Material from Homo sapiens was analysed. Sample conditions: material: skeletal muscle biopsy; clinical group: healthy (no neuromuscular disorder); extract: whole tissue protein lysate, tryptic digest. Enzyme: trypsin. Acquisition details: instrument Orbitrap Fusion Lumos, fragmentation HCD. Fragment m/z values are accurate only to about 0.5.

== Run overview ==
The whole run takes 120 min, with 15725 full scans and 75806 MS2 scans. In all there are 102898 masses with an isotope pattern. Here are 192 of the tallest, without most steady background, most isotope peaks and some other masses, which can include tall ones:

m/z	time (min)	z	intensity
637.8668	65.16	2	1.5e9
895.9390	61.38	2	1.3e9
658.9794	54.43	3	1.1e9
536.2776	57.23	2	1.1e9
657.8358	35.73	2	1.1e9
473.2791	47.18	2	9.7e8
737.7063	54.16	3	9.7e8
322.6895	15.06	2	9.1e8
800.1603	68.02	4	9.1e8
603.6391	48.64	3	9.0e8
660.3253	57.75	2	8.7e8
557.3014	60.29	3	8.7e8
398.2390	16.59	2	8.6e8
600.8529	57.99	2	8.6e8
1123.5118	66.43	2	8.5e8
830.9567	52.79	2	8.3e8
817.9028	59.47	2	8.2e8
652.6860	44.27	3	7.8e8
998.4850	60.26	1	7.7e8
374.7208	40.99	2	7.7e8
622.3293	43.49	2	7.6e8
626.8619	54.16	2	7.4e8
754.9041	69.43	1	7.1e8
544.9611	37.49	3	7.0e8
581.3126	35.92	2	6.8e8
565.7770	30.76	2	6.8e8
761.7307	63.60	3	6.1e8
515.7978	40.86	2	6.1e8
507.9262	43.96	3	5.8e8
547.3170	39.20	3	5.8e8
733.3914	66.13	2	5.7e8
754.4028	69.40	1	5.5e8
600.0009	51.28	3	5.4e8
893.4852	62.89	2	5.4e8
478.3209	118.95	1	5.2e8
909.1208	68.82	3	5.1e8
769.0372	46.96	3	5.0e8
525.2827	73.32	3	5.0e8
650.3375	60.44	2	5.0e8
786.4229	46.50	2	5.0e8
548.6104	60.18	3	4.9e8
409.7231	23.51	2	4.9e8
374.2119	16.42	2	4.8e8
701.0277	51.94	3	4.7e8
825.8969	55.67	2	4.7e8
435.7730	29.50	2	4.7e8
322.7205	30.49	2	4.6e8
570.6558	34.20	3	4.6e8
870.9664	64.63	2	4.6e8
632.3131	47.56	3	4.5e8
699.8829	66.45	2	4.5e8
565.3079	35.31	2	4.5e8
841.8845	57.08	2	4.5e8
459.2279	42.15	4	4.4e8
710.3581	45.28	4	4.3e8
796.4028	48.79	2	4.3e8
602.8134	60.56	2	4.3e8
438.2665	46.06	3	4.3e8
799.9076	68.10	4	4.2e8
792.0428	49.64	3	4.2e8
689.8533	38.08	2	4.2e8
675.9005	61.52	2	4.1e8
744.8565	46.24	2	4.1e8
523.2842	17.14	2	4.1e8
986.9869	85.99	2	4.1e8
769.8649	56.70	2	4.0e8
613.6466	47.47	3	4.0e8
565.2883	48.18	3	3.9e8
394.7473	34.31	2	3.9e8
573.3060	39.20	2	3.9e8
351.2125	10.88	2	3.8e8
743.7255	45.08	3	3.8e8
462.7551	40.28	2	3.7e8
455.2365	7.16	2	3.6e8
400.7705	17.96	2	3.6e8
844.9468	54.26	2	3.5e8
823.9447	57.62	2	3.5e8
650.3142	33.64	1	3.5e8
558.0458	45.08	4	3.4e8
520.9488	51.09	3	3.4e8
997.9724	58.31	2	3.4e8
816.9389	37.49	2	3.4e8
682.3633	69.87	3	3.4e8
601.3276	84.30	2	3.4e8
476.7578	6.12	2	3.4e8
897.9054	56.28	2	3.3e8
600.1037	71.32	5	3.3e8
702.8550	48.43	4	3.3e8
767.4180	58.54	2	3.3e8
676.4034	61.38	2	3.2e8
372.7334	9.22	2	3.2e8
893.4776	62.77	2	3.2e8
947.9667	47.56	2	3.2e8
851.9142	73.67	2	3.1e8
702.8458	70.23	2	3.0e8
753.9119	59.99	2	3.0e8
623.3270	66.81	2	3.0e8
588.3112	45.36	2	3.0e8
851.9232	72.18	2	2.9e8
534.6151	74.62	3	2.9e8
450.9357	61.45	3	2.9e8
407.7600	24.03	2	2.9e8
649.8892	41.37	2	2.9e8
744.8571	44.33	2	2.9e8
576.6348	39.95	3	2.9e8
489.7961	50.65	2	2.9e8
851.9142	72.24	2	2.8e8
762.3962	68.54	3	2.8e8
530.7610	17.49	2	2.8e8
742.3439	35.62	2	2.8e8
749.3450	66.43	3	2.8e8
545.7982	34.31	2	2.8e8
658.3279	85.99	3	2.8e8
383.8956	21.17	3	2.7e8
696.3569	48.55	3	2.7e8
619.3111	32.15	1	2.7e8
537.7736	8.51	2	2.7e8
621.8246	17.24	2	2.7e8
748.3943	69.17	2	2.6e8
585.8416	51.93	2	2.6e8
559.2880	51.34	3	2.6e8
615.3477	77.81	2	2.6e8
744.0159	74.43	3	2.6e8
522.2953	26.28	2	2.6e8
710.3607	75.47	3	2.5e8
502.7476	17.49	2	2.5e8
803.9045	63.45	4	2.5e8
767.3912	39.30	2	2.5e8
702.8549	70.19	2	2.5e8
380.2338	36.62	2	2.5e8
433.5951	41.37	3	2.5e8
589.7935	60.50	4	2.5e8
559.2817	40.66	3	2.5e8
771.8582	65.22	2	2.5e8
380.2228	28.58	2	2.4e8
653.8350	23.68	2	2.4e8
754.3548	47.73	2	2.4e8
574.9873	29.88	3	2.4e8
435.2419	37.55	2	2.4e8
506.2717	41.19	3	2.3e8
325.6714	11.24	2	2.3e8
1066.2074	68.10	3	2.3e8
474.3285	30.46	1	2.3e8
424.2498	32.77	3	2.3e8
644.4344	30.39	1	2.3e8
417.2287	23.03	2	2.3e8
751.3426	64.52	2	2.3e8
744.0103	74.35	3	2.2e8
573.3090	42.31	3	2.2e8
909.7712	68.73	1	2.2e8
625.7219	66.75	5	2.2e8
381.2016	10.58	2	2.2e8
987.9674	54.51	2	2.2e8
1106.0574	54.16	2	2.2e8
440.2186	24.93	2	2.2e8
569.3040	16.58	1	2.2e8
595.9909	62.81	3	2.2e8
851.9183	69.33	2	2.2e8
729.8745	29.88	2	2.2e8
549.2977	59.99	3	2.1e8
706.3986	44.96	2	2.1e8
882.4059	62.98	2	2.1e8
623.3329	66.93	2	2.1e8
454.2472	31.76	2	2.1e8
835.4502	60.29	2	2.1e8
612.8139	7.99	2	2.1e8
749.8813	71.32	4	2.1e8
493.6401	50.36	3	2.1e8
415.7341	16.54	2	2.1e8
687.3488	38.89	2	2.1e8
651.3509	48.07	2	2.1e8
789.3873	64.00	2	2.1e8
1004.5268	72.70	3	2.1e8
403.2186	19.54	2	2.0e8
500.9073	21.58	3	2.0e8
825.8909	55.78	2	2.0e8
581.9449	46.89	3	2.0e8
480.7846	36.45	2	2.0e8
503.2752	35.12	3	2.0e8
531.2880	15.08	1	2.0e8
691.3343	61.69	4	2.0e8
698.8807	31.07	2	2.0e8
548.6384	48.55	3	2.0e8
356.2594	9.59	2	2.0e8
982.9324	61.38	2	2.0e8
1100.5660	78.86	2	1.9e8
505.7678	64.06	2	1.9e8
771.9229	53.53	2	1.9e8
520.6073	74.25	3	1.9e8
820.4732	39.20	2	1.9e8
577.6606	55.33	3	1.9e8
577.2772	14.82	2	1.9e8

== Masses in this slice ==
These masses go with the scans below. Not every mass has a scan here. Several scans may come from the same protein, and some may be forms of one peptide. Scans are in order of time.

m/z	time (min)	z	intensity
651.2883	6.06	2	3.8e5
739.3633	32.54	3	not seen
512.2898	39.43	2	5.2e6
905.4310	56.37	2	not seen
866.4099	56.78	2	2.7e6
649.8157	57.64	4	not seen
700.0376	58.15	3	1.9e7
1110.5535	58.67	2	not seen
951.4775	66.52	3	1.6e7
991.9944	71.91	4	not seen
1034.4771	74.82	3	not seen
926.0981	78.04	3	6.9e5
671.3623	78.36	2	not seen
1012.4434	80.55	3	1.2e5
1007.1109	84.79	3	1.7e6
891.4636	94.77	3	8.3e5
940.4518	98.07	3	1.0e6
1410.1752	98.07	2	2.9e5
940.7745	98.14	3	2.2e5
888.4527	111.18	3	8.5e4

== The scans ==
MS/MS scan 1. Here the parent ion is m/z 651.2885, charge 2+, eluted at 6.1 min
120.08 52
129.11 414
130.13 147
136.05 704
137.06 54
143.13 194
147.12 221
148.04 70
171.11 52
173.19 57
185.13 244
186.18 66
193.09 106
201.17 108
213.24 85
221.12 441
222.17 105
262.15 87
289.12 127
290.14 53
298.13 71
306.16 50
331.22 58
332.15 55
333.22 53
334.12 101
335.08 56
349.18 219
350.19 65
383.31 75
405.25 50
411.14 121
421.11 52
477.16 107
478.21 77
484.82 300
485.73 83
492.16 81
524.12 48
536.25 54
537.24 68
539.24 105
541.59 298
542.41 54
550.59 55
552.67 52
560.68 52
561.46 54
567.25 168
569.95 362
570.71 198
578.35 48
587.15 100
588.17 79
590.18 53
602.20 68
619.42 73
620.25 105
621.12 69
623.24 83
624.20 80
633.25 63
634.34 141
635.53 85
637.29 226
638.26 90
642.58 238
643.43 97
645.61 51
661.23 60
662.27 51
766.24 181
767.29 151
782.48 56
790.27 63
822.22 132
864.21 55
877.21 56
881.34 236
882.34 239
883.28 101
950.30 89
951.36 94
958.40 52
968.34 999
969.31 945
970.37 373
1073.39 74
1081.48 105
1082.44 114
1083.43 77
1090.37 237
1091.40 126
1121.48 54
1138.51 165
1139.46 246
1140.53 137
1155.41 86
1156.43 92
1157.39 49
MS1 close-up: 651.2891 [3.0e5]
Likeliest peptide: YGISDEC[+57.0215]KSDK (confidence 0.99)
Ions assigned:
- 129.11: y1-H2O
- 147.12: y1
- 193.09: a2
- 221.12: b2
- 262.15: y2
- 306.16: a3
- 331.22: y3-H2O
- 334.12: b3
- 349.18: y3
- 350.19: y3 isotope
- 421.11: b4
- 477.16: y4 or b8++
- 484.82: y8++
- 536.25: b5
- 569.95: y10++
- 620.25: y5-NH3
- 637.29: y5
- 638.26: y5 isotope
- 766.24: y6
- 881.34: y7
- 951.36: y8-NH3
- 968.34: y8
- 1081.48: y9
- 1121.48: y10-NH3
- 1138.51: y10
- 1155.41: b10

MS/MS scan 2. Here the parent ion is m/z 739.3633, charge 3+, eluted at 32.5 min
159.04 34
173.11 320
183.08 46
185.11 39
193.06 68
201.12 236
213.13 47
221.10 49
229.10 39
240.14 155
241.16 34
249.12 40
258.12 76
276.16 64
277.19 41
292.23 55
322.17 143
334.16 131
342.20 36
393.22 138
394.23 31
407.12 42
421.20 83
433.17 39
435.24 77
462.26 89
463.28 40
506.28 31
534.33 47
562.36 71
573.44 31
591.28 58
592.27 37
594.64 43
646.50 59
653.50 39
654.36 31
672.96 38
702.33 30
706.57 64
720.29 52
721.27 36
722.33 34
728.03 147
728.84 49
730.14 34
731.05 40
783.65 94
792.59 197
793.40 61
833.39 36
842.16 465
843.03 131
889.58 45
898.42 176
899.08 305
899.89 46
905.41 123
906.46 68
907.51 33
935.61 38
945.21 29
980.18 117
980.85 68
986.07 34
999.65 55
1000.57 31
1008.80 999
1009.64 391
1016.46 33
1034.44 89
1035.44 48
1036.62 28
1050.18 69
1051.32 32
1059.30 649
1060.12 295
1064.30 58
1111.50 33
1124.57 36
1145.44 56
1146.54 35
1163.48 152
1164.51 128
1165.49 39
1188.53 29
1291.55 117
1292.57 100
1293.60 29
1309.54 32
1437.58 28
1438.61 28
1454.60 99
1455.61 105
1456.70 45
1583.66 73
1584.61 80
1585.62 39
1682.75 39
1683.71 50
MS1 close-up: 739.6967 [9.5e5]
Likeliest peptide: VTGYIVEYKEEGKEEWEK (confidence 0.99)
Ions assigned:
- 159.04: immonium W
- 173.11: a2
- 183.08: b2-H2O
- 201.12: b2
- 240.14: b3-H2O
- 276.16: y2
- 393.22: a4
- 421.20: b4
- 462.26: y3
- 506.28: a5
- 534.33: b5
- 591.28: y4
- 646.50: y10++
- 702.33: y5-H2O
- 720.29: y5
- 728.03: y11++
- 783.65: y12-H2O++ or y12-NH3++
- 792.59: y12++
- 842.16: y13++
- 898.42: y14++
- 905.41: y7
- 906.46: y7 isotope
- 980.18: y15++
- 1008.80: y16++
- 1016.46: y8-H2O
- 1034.44: y8
- 1059.30: y17++
- 1145.44: y9-H2O
- 1146.54: y9-H2O isotope
- 1163.48: y9
- 1164.51: y9 isotope
- 1291.55: y10
- 1292.57: y10 isotope
- 1437.58: y11-NH3
- 1438.61: y11-NH3 isotope
- 1454.60: y11
- 1455.61: y11 isotope
- 1583.66: y12
- 1584.61: y12 isotope
- 1682.75: y13
- 1683.71: y13 isotope

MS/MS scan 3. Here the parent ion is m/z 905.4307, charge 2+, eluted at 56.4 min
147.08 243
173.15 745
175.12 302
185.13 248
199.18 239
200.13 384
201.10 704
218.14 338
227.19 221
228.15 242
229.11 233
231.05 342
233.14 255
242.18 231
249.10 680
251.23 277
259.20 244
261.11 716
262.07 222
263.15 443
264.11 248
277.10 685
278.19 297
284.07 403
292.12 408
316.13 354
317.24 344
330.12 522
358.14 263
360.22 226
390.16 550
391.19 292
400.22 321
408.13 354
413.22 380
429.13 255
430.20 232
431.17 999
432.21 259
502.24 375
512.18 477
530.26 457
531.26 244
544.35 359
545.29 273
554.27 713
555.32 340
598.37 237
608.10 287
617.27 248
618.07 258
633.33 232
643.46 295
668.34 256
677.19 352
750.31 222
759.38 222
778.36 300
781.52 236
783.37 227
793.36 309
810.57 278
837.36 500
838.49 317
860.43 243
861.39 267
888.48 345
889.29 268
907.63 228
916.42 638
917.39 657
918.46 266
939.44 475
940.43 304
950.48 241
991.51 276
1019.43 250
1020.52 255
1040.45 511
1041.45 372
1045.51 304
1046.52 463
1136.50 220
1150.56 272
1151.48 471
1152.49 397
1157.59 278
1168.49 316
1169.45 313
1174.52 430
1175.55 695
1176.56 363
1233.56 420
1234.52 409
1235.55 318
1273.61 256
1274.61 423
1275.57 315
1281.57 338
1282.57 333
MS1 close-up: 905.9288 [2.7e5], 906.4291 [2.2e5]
Likeliest peptide: EFMEVEEGTN[+0.9840]VNIVAK (confidence 0.90); alternatively EFMEVEEGTNVN[+0.9840]IVAK (confidence 0.05)
Ions assigned (best match):
- 147.08: y1
- 200.13: y2-H2O
- 218.14: y2
- 249.10: a2
- 259.20: b2-H2O
- 277.10: b2
- 390.16: b3-H2O
- 408.13: b3
- 544.35: y5
- 608.10: a5
- 618.07: b5-H2O
- 643.46: y6
- 916.42: y9
- 1045.51: y10
- 1157.59: y11-NH3
- 1174.52: y11
- 1273.61: y12

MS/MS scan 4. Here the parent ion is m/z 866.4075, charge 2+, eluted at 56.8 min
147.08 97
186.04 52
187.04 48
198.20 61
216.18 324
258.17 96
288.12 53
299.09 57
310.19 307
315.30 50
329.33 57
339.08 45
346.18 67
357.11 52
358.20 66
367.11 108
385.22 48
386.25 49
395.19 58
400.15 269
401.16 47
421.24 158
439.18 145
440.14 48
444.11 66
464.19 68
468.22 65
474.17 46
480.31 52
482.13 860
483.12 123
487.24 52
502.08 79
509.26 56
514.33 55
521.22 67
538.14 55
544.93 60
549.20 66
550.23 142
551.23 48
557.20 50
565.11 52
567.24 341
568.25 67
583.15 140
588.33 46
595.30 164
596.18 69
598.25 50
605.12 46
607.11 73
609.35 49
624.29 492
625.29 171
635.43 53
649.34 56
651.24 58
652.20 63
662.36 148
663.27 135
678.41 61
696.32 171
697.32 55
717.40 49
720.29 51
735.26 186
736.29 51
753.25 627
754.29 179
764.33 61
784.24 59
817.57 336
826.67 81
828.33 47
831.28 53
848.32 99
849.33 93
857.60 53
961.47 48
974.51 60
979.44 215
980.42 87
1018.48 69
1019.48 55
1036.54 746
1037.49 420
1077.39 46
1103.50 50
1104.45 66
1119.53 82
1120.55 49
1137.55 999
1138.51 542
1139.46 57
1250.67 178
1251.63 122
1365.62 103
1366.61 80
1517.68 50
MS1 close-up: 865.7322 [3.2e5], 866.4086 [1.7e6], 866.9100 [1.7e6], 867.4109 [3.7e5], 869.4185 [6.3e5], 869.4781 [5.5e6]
Likeliest peptide: SKC[+47.9847]DITGLLEGQEYK (confidence 0.90)
Ions assigned:
- 147.08: y1
- 198.20: b2-H2O
- 216.18: b2
- 310.19: y2
- 339.08: a3
- 367.11: b3
- 421.24: y3-H2O
- 439.18: y3
- 440.14: y3 isotope
- 464.19: b4-H2O
- 482.13: b4
- 483.12: b4 isotope
- 549.20: y4-H2O
- 550.23: y4-NH3
- 551.23: y4-NH3 isotope
- 567.24: y4
- 568.25: y4 isotope
- 595.30: b5
- 596.18: b5 isotope
- 624.29: y5
- 625.29: y5 isotope
- 696.32: b6
- 697.32: b6 isotope
- 735.26: b7-H2O or y6-H2O
- 753.25: b7 or y6
- 848.32: b8-H2O
- 979.44: y8 or b9
- 1018.48: y9-H2O
- 1036.54: y9
- 1037.49: y9 isotope
- 1119.53: y10-H2O
- 1137.55: y10
- 1138.51: y10 isotope
- 1250.67: y11
- 1251.63: y11 isotope
- 1365.62: y12
- 1366.61: y12 isotope

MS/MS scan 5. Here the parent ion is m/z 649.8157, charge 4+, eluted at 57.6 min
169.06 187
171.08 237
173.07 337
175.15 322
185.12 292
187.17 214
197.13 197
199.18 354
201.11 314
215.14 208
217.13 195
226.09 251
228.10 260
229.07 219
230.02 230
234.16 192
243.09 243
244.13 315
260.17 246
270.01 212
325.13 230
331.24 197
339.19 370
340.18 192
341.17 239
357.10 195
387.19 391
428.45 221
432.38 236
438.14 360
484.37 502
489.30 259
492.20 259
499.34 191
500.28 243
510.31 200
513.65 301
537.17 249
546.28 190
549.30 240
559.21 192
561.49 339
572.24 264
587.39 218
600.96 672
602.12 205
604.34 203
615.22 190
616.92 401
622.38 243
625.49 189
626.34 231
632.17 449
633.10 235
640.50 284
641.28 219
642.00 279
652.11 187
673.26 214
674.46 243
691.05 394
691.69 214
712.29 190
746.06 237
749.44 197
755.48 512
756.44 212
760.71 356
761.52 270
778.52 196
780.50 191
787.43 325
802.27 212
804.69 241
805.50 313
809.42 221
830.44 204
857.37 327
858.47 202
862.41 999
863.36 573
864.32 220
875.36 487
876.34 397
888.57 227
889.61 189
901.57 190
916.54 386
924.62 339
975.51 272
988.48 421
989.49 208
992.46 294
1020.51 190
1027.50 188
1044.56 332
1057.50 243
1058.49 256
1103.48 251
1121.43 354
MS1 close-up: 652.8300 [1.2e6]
Likeliest peptide: DGGSPIKGYIVEMQEEGTTDWKR (confidence 0.99)
Ions assigned:
- 173.07: b2
- 175.15: y1
- 230.02: b3
- 432.38: y7++
- 438.14: b9++
- 489.30: y3
- 604.34: y4
- 674.46: b13++
- 691.05: y11++
- 712.29: b8
- 755.48: y12++
- 760.71: y19+++
- 857.37: b9-H2O
- 858.47: b9-H2O isotope
- 863.36: y7
- 864.32: y7 isotope
- 875.36: b9
- 988.48: b10
- 989.49: b10 isotope
- 992.46: y8
- 1103.48: y9-H2O
- 1121.43: y9

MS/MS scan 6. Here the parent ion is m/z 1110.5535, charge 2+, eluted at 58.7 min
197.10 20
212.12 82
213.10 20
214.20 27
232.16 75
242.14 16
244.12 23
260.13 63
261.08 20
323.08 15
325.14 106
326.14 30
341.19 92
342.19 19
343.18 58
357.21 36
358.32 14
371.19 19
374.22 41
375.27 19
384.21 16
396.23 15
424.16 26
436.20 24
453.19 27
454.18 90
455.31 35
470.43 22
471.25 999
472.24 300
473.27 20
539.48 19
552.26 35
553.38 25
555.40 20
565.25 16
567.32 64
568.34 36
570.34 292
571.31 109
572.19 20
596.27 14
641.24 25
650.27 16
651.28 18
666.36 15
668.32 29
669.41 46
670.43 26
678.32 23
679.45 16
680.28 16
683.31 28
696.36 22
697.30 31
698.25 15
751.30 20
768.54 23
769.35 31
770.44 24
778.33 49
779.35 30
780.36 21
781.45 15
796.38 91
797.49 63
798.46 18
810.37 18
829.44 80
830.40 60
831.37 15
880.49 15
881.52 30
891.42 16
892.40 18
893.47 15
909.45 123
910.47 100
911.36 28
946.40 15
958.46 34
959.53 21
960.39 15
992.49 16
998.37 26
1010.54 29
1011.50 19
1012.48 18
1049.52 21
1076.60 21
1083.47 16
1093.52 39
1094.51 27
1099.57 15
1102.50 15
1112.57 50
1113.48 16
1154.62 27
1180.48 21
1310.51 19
Likeliest peptide: VNEPDKLITTC[+47.9847]EC[+57.0215]VVPNLK (confidence 0.90)
Ions assigned:
- 214.20: b2
- 260.13: y2
- 325.14: b3-H2O
- 343.18: b3
- 357.21: y3-NH3
- 374.22: y3
- 453.19: y4-H2O
- 454.18: y4-NH3
- 455.31: y4-NH3 isotope
- 471.25: y4
- 472.24: y4 isotope
- 552.26: y5-H2O
- 570.34: y5
- 571.31: y5 isotope
- 669.41: y6
- 670.43: y6 isotope
- 683.31: b6
- 769.35: y13++
- 778.33: b7-H2O
- 796.38: b7
- 829.44: y7
- 881.52: a8
- 909.45: b8
- 958.46: y8
- 959.53: y8 isotope
- 1010.54: b9
- 1011.50: b9 isotope
- 1093.52: b10-H2O

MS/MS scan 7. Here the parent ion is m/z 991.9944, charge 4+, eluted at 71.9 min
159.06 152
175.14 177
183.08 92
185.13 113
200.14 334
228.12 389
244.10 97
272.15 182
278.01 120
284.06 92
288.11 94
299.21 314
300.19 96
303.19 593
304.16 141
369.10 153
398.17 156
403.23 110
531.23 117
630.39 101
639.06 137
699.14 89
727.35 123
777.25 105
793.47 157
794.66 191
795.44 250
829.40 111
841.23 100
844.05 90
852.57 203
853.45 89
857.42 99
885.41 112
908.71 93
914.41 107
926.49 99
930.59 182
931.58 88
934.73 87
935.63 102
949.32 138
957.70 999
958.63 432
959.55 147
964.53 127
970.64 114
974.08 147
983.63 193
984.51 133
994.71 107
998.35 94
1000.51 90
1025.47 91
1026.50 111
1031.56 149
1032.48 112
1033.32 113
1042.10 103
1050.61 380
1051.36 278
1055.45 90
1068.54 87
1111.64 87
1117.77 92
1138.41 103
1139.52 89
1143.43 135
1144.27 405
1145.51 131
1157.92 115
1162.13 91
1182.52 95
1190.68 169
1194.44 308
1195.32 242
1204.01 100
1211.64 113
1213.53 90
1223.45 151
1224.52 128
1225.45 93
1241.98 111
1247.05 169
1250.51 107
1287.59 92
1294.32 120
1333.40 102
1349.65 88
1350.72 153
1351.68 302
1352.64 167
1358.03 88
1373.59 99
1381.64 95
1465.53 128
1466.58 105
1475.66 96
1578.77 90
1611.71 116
Likeliest peptide: NLAVTDIKAESC[+57.0215]YLTWDAPLDNGGSEITHYVIDKR (confidence 0.99)
Ions assigned:
- 159.06: immonium W
- 175.14: y1
- 200.14: a2
- 228.12: b2
- 299.21: b3
- 303.19: y2
- 398.17: b4
- 531.23: y4
- 630.39: y5
- 727.35: b7
- 793.47: y6
- 852.57: y15++
- 926.49: b9
- 930.59: y7
- 931.58: y7 isotope
- 957.70: y17++
- 1026.50: b18++
- 1031.56: y8
- 1032.48: y8 isotope
- 1050.61: y19++
- 1194.44: y21++
- 1578.77: b14

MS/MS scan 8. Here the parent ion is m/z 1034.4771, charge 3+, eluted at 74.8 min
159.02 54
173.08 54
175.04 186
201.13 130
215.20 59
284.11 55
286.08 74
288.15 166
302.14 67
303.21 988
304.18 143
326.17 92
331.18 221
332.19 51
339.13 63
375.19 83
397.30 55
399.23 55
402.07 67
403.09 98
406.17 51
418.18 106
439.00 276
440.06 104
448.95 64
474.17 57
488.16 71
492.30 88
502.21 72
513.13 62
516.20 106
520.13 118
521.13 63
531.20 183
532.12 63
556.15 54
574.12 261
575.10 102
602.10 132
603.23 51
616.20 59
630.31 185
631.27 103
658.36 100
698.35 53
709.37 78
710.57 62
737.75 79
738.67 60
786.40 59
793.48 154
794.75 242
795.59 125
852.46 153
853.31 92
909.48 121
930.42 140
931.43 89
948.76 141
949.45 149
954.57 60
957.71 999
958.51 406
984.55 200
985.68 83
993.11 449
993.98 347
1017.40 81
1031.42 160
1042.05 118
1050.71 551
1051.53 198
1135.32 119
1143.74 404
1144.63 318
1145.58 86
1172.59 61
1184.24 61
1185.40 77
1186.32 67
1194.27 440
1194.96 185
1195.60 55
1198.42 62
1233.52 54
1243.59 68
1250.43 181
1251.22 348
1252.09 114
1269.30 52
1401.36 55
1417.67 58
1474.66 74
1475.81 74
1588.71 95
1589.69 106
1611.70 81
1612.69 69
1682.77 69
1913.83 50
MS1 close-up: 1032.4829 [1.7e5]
Compared with scan 7, the neutral mass is about 863.54 Da lighter. Shared peaks include scan 7's y5, y6, y7, y8, y15++, y17++, y19++ and y21++.
Likeliest peptide: AESC[+47.9847]YLTWDAPLDNGGSEITHYVIDKR (confidence 0.90)
Ions assigned:
- 159.02: immonium W
- 173.08: a2
- 175.04: y1
- 201.13: b2
- 286.08: y2-NH3
- 288.15: b3
- 303.21: y2
- 397.30: y6++
- 418.18: y3
- 439.00: b4
- 440.06: b4 isotope
- 492.30: y13+++
- 513.13: y4-H2O
- 516.20: y8++
- 531.20: y4
- 532.12: y4 isotope
- 574.12: a5
- 602.10: b5
- 603.23: b5 isotope
- 630.31: y5
- 709.37: y12++
- 737.75: y13++
- 793.48: y6
- 794.75: y14++
- 852.46: y15++
- 930.42: y7
- 931.43: y7 isotope
- 957.71: y17++
- 993.11: y18++
- 1031.42: y8
- 1050.71: y19++
- 1143.74: y20++
- 1194.27: y21++
- 1250.43: y22++
- 1417.67: y12
- 1474.66: y13
- 1475.81: y13 isotope
- 1588.71: y14
- 1589.69: y14 isotope
- 1913.83: y17

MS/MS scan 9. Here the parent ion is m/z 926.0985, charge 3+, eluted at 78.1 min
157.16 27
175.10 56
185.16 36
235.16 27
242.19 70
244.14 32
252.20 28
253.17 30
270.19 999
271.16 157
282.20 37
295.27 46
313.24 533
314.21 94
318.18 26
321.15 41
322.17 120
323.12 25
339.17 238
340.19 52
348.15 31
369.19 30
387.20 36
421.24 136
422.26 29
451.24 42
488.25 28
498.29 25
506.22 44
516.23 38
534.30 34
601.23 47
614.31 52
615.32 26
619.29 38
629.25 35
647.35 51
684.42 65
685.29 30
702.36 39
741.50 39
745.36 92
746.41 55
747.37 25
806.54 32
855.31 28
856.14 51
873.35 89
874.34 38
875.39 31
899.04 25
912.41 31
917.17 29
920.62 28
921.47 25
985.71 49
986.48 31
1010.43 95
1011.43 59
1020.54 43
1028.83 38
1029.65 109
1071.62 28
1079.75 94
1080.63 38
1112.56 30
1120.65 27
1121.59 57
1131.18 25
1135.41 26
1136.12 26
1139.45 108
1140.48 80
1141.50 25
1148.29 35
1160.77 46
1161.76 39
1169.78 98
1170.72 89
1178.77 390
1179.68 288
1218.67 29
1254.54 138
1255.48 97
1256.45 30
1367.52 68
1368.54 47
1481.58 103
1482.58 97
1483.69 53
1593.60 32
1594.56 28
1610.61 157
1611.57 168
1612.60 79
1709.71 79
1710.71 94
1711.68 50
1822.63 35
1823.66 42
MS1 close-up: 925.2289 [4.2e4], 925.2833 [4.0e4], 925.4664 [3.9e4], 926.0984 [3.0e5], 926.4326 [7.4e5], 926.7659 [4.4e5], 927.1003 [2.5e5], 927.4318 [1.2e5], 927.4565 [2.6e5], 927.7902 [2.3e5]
Likeliest peptide: RLC[+47.9847]PTTSFLVENLDEHQMYEFR (confidence 0.90)
Ions assigned:
- 157.16: y1-H2O
- 175.10: y1
- 242.19: a2
- 252.20: b2-H2O
- 253.17: b2-NH3
- 270.19: b2
- 322.17: y2
- 421.24: b3
- 422.26: b3 isotope
- 451.24: y3
- 534.30: b9++
- 601.23: b5-H2O
- 614.31: y4
- 615.32: y4 isotope
- 619.29: b5
- 684.42: y10++
- 702.36: b6-H2O
- 741.50: y11++
- 745.36: y5
- 746.41: y5 isotope
- 873.35: y6
- 874.34: y6 isotope
- 1010.43: y7
- 1011.43: y7 isotope
- 1079.75: y17++
- 1139.45: y8
- 1140.48: y8 isotope
- 1169.78: y19-H2O++
- 1178.77: y19++
- 1254.54: y9
- 1255.48: y9 isotope
- 1367.52: y10
- 1368.54: y10 isotope
- 1481.58: y11
- 1482.58: y11 isotope
- 1593.60: y12-NH3
- 1594.56: y12-NH3 isotope
- 1610.61: y12
- 1611.57: y12 isotope
- 1709.71: y13
- 1710.71: y13 isotope

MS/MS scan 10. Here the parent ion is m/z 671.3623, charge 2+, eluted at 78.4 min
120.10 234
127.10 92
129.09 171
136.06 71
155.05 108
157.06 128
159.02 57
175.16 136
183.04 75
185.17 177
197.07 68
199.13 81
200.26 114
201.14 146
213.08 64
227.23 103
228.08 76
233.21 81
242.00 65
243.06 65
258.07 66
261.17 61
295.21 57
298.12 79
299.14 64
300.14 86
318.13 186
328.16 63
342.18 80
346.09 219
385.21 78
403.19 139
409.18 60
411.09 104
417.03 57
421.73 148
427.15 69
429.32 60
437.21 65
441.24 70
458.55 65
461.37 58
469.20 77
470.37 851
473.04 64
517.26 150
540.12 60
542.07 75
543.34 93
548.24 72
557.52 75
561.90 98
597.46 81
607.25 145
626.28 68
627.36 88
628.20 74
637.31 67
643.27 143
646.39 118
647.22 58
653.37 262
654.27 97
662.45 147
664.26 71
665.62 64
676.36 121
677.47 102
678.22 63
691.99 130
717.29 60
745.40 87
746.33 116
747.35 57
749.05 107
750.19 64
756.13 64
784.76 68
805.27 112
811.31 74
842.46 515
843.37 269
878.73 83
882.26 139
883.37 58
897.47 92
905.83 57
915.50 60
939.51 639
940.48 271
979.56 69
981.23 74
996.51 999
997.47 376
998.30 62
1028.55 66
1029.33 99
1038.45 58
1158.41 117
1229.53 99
Likeliest peptide: [+27.9949]-FGIGPPVETIQR (confidence 0.75)
Ions assigned:
- 120.10: immonium F
- 157.06: y1-H2O
- 175.16: y1
- 233.21: b2
- 318.13: a3
- 328.16: b3-H2O
- 346.09: b3
- 385.21: b4-H2O
- 403.19: b4
- 421.73: y7++
- 470.37: y8++
- 517.26: y4
- 646.39: y5
- 647.22: y5 isotope
- 662.45: prec-H2O++
- 745.40: y6
- 842.46: y7
- 843.37: y7 isotope
- 939.51: y8
- 940.48: y8 isotope
- 979.56: y9-NH3
- 996.51: y9
- 997.47: y9 isotope

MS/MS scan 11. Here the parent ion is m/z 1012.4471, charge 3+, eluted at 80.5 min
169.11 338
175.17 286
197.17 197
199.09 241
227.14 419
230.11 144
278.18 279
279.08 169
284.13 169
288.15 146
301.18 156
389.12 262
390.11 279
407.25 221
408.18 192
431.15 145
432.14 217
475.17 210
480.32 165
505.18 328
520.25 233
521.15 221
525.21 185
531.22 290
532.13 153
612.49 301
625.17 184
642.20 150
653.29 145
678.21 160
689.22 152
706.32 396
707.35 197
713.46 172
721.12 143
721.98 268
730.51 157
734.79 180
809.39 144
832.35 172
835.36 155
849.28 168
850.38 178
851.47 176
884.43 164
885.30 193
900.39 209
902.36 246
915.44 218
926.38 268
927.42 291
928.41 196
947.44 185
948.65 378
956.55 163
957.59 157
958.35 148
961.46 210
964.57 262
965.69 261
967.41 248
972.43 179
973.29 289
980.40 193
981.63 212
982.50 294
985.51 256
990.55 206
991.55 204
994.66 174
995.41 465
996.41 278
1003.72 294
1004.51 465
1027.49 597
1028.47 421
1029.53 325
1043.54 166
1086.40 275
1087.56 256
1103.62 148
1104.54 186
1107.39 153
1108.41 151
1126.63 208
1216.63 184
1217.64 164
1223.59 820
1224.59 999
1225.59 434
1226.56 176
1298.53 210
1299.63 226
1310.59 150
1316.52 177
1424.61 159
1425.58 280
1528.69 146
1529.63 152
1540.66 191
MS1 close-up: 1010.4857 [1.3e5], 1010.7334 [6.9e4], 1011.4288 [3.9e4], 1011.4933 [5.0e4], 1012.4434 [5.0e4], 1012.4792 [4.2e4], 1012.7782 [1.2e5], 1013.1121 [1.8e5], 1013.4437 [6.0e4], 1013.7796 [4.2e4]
Likeliest peptide: NSM[+15.9949]TVNWEEPEYDGGSPVTGYWLEMK (confidence 0.90)
Ions assigned:
- 278.18: y2
- 407.25: y3
- 432.14: b4-H2O
- 520.25: y4
- 531.22: b5-H2O
- 612.49: y10++
- 706.32: y5
- 707.35: y5 isotope
- 832.35: b7-NH3
- 849.28: b7
- 926.38: y7
- 961.46: b8-NH3
- 1027.49: y8
- 1028.47: y8 isotope
- 1107.39: b9
- 1126.63: y9
- 1223.59: y10
- 1310.59: y11
- 1316.52: b11-NH3
- 1424.61: y13

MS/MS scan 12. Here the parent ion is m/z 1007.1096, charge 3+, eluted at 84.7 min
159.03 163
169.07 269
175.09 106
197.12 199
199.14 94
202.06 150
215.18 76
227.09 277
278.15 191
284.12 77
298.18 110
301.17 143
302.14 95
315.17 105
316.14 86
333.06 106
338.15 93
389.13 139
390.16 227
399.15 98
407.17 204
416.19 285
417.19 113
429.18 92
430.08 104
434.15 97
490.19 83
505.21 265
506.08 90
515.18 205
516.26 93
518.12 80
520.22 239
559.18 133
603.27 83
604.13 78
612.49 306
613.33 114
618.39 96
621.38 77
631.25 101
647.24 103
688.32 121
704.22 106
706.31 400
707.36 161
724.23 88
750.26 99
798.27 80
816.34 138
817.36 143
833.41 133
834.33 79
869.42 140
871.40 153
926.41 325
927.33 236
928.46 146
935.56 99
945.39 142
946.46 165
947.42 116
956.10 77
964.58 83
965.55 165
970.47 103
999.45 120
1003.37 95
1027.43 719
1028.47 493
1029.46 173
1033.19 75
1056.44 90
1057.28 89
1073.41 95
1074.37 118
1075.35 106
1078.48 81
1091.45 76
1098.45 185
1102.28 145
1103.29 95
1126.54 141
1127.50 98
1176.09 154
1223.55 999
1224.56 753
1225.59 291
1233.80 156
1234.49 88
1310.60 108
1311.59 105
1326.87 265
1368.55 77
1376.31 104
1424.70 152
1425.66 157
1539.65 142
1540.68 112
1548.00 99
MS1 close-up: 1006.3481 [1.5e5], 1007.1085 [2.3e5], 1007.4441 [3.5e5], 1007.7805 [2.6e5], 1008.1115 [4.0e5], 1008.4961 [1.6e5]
Compared with scan 11, this peptide measures about 16.01 Da lighter. Recurring here: that scan's y5, y7, y8, y9, y10, y10++, y11 and y13. Moved by the same mass: scan 11's b7 to 833.41, b9 to 1091.45.
Likeliest peptide: NSMTVNWEEPEYDGGSPVTGYWLEMK (confidence 0.99)
Ions assigned:
- 159.03: immonium W
- 202.06: b2
- 278.15: y2
- 333.06: b3
- 389.13: y3-H2O
- 390.16: y3-NH3
- 407.17: y3
- 434.15: b4
- 515.18: b5-H2O
- 516.26: b5-H2O isotope
- 520.22: y4
- 612.49: y10++
- 647.24: b6
- 688.32: y5-H2O
- 706.31: y5
- 707.36: y5 isotope
- 798.27: b13++
- 816.34: b7-NH3
- 833.41: b7
- 834.33: b7 isotope
- 869.42: y6
- 926.41: y7
- 927.33: y7 isotope
- 956.10: y17-H2O++
- 1027.43: y8
- 1028.47: y8 isotope
- 1073.41: b9-H2O
- 1074.37: b9-NH3
- 1091.45: b9
- 1126.54: y9
- 1127.50: y9 isotope
- 1223.55: y10
- 1224.56: y10 isotope
- 1310.60: y11
- 1311.59: y11 isotope
- 1424.70: y13
- 1425.66: y13 isotope
- 1539.65: y14
- 1540.68: y14 isotope

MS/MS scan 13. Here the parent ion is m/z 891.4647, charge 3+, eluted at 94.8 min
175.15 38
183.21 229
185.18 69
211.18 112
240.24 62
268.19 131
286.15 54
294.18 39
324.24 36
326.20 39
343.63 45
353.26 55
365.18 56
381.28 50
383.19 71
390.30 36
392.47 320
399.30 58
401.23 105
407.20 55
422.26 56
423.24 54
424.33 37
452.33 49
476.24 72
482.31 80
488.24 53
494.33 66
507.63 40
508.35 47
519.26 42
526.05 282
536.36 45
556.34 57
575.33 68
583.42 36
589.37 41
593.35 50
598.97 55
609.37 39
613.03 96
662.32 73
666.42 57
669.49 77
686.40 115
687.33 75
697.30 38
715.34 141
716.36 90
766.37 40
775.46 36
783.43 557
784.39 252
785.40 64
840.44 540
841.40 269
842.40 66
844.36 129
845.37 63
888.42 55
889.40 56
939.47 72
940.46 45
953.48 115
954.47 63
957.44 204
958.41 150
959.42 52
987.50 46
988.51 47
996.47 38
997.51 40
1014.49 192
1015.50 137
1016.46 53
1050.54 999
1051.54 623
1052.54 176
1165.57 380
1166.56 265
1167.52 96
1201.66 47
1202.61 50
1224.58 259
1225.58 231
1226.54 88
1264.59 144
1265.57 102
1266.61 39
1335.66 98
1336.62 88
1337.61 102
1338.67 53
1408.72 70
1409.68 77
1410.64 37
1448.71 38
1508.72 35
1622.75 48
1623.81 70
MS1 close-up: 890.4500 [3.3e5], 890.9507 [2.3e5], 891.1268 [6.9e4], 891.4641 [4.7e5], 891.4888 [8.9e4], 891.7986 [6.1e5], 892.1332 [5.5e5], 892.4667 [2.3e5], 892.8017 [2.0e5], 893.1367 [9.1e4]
Likeliest peptide: FGC[+57.0215]GPPVEIGPILAVDPLGPPTSPER (confidence 0.99)
Ions assigned:
- 175.15: y1
- 183.21: b3++
- 286.15: y2-H2O
- 343.63: y6++
- 365.18: b3
- 383.19: y3-H2O
- 392.47: y7++
- 401.23: y3
- 422.26: b4
- 488.24: y4
- 519.26: b5
- 526.05: y10++
- 583.42: y11++
- 589.37: y5
- 613.03: b12++
- 686.40: y6
- 697.30: b7-H2O
- 715.34: b7
- 766.37: y7-NH3
- 783.43: y7
- 784.39: y7 isotope
- 840.44: y8
- 841.40: y8 isotope
- 844.36: b8
- 845.37: b8 isotope
- 939.47: b9-H2O
- 940.46: b9-H2O isotope
- 953.48: y9
- 954.47: y9 isotope
- 957.44: b9
- 958.41: b9 isotope
- 996.47: b10-H2O
- 1014.49: b10
- 1015.50: b10 isotope
- 1050.54: y10
- 1051.54: y10 isotope
- 1165.57: y11
- 1166.56: y11 isotope
- 1224.58: b12
- 1225.58: b12 isotope
- 1264.59: y12
- 1265.57: y12 isotope
- 1335.66: y13
- 1336.62: y13 isotope
- 1337.61: b13
- 1338.67: b13 isotope
- 1408.72: b14
- 1409.68: b14 isotope
- 1448.71: y14
- 1622.75: b16

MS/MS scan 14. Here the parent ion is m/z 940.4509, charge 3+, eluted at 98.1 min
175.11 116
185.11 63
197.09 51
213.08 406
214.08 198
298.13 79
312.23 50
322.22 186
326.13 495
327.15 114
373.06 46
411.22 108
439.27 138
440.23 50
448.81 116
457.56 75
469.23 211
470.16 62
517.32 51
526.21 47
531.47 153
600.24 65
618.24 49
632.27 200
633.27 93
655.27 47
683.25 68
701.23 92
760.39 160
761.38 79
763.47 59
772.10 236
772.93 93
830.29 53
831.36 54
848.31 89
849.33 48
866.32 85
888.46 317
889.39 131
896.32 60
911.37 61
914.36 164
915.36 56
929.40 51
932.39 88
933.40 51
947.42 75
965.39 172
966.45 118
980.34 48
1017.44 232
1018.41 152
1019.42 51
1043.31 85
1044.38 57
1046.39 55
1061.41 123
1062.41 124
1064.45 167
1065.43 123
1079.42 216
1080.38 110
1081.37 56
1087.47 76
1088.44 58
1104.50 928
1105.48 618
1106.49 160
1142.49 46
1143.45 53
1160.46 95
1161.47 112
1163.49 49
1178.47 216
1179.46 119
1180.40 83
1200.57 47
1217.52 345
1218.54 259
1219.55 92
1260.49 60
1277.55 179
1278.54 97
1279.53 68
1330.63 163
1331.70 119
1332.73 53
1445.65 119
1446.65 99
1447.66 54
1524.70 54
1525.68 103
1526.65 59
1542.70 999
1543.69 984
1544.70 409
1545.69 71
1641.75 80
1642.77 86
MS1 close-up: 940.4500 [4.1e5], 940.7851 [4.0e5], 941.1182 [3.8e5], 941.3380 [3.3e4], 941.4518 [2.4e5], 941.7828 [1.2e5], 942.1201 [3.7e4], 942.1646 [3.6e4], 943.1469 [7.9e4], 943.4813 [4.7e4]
Likeliest peptide: VNPDC[+57.0215]GSTTFVVPDLLSEQQYFFR (confidence 0.99)
Ions assigned:
- 175.11: y1
- 197.09: b2-NH3
- 322.22: y2
- 469.23: y3
- 470.16: y3 isotope
- 632.27: y4
- 633.27: y4 isotope
- 760.39: y5
- 761.38: y5 isotope
- 772.10: y12++
- 831.36: b8
- 888.46: y6
- 889.39: y6 isotope
- 914.36: b9-H2O
- 932.39: b9
- 933.40: b9 isotope
- 1017.44: y7
- 1018.41: y7 isotope
- 1061.41: b10-H2O
- 1062.41: b10-NH3
- 1079.42: b10
- 1080.38: b10 isotope
- 1087.47: y8-NH3
- 1088.44: y8-NH3 isotope
- 1104.50: y8
- 1105.48: y8 isotope
- 1160.46: b11-H2O
- 1161.47: b11-NH3
- 1178.47: b11
- 1179.46: b11 isotope
- 1200.57: y9-NH3
- 1217.52: y9
- 1218.54: y9 isotope
- 1260.49: b12-NH3
- 1277.55: b12
- 1278.54: b12 isotope
- 1330.63: y10
- 1331.70: y10 isotope
- 1445.65: y11
- 1446.65: y11 isotope
- 1524.70: y12-H2O
- 1525.68: y12-NH3
- 1526.65: y12-NH3 isotope
- 1542.70: y12
- 1543.69: y12 isotope
- 1641.75: y13
- 1642.77: y13 isotope

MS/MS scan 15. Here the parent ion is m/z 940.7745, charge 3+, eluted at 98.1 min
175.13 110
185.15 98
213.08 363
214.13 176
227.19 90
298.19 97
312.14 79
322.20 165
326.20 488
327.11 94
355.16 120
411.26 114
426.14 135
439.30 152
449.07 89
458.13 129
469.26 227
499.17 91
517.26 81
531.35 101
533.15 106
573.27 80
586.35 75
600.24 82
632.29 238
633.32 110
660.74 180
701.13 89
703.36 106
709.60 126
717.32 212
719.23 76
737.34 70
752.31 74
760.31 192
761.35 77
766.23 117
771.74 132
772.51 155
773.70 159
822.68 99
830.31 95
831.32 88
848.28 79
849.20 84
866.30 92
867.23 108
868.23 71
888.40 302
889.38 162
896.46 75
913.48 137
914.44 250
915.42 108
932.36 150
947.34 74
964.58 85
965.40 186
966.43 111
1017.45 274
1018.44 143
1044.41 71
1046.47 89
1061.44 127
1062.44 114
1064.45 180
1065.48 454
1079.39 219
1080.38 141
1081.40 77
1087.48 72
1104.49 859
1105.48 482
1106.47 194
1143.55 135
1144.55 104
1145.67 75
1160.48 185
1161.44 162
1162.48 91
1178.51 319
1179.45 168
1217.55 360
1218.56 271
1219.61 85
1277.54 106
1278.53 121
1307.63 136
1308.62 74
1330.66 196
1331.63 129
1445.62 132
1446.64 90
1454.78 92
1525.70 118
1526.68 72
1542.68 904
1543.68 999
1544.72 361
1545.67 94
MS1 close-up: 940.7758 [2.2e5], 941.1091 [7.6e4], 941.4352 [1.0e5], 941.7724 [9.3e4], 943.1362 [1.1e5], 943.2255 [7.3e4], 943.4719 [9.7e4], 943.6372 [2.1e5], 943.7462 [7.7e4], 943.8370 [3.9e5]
Against scan 14, the neutral mass is about 0.97 Da heavier. The peaks in common include that scan's b11, b12, y1, y2, y3, y4, y5 and y12++.
Likeliest peptide: VNPDC[+57.0215]GSTTFVVPDLLSEQ[+0.9840]QYFFR (confidence 0.50); alternatively VNPDC[+57.0215]GSTTFVVPDLLSEQQ[+0.9840]YFFR (confidence 0.30); alternatively VNPDC[+57.0215]GSTTFVVPDLLSEQQYFFR selected as M+1 (confidence 0.10)
Ions assigned (best match):
- 175.13: y1
- 322.20: y2
- 426.14: b4
- 469.26: y3
- 586.35: b5
- 632.29: y4
- 633.32: y4 isotope
- 760.31: y5
- 761.35: y5 isotope
- 772.51: y12++
- 889.38: y6
- 914.44: b9-H2O
- 915.42: b9-H2O isotope
- 932.36: b9
- 1018.44: y7
- 1046.47: y17++
- 1061.44: b10-H2O
- 1079.39: b10
- 1080.38: b10 isotope
- 1087.48: y8-H2O
- 1105.48: y8
- 1106.47: y8 isotope
- 1160.48: b11-H2O
- 1178.51: b11
- 1179.45: b11 isotope
- 1218.56: y9
- 1219.61: y9 isotope
- 1277.54: b12
- 1331.63: y10
- 1446.64: y11
- 1543.68: y12
- 1544.72: y12 isotope

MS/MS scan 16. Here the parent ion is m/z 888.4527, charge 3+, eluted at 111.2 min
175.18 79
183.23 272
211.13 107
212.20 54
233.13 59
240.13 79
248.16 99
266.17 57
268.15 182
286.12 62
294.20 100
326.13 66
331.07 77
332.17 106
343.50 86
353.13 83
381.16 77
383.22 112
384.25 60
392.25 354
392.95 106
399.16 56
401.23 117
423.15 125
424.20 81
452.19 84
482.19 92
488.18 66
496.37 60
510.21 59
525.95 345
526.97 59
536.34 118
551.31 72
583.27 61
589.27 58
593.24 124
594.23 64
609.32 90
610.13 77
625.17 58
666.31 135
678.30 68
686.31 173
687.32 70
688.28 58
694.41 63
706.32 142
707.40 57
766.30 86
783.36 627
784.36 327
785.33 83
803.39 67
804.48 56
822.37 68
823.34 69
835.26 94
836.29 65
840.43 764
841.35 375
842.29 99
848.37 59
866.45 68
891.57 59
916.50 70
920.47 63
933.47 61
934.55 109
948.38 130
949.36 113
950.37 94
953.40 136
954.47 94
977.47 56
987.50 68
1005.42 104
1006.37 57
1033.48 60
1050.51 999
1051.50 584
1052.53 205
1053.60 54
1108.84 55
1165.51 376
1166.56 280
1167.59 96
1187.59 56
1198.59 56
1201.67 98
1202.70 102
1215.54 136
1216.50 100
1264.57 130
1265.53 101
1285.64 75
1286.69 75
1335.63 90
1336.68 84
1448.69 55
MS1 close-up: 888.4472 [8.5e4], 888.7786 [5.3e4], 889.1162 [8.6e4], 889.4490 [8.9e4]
Relative to scan 13, the neutral mass is about 9.04 Da lighter. Recurring here: scan 13's y9, y10, y10++, y11, y11++, y12, y13 and y14. Moved by the same mass: scan 13's b5 to 510.21, b7 to 706.32, b8 to 835.26, b9 to 948.38, b10 to 1005.42.
Likeliest peptide: FGC[+47.9847]GPPVEIGPILAVDPLGPPTSPER (confidence 0.80)
Ions assigned:
- 175.18: y1
- 286.12: y2-H2O
- 392.25: y7++
- 401.23: y3
- 488.18: y4
- 510.21: b5
- 525.95: y10++
- 583.27: y11++
- 589.27: y5
- 678.30: a7
- 686.31: y6
- 687.32: y6 isotope
- 706.32: b7
- 707.40: b7 isotope
- 766.30: y7-NH3
- 783.36: y7
- 784.36: y7 isotope
- 822.37: y8-H2O
- 823.34: y8-NH3
- 835.26: b8
- 836.29: b8 isotope
- 840.43: y8
- 841.35: y8 isotope
- 948.38: b9
- 953.40: y9
- 954.47: y9 isotope
- 1005.42: b10
- 1006.37: b10 isotope
- 1033.48: y10-NH3
- 1050.51: y10
- 1051.50: y10 isotope
- 1165.51: y11
- 1166.56: y11 isotope
- 1187.59: a12
- 1215.54: b12
- 1216.50: b12 isotope
- 1264.57: y12
- 1265.53: y12 isotope
- 1335.63: y13
- 1336.68: y13 isotope
- 1448.69: y14

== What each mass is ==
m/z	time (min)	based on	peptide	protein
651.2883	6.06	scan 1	YGISDEC[+57.0215]KSDK	TTN
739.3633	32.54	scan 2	VTGYIVEYKEEGKEEWEK	TTN
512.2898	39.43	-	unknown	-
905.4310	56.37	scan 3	EFMEVEEGTN[+0.9840]VNIVAK (site uncertain)	TTN
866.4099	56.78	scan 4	SKC[+47.9847]DITGLLEGQEYK	TTN
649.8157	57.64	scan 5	DGGSPIKGYIVEMQEEGTTDWKR	TTN
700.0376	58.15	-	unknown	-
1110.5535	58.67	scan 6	VNEPDKLITTC[+47.9847]EC[+57.0215]VVPNLK	TTN
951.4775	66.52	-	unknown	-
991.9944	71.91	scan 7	NLAVTDIKAESC[+57.0215]YLTWDAPLDNGGSEITHYVIDKR	TTN
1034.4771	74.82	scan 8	AESC[+47.9847]YLTWDAPLDNGGSEITHYVIDKR	TTN
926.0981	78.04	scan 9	RLC[+47.9847]PTTSFLVENLDEHQMYEFR	TTN
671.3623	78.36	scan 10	[+27.9949]-FGIGPPVETIQR (uncertain)	TTN, if the peptide is right
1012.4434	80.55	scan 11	NSM[+15.9949]TVNWEEPEYDGGSPVTGYWLEMK	TTN
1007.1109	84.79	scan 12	NSMTVNWEEPEYDGGSPVTGYWLEMK	TTN
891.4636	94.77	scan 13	FGC[+57.0215]GPPVEIGPILAVDPLGPPTSPER	TTN
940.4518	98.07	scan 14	VNPDC[+57.0215]GSTTFVVPDLLSEQQYFFR	TTN
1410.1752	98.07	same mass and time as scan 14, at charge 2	VNPDC[+57.0215]GSTTFVVPDLLSEQQYFFR	TTN
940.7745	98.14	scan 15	VNPDC[+57.0215]GSTTFVVPDLLSEQ[+0.9840]QYFFR (modification uncertain)	TTN
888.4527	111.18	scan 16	FGC[+47.9847]GPPVEIGPILAVDPLGPPTSPER (uncertain)	TTN, if the peptide is right

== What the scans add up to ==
- Scans 1, 2, 3, 4, 5, 6, 7, 8, 9, 11, 12, 13, 14 and 15: 12 peptides of Titin (TTN, Q8WZ42). These scans cover residues 16179-16193, 16202-16227, 16274-16295, 16430-16464, 16506-16516, 16658-16699, 16888-16911, 17051-17066, 17258-17283 and 17379-17396 of its 34350 residues. Scans 10 and 16 may belong here too.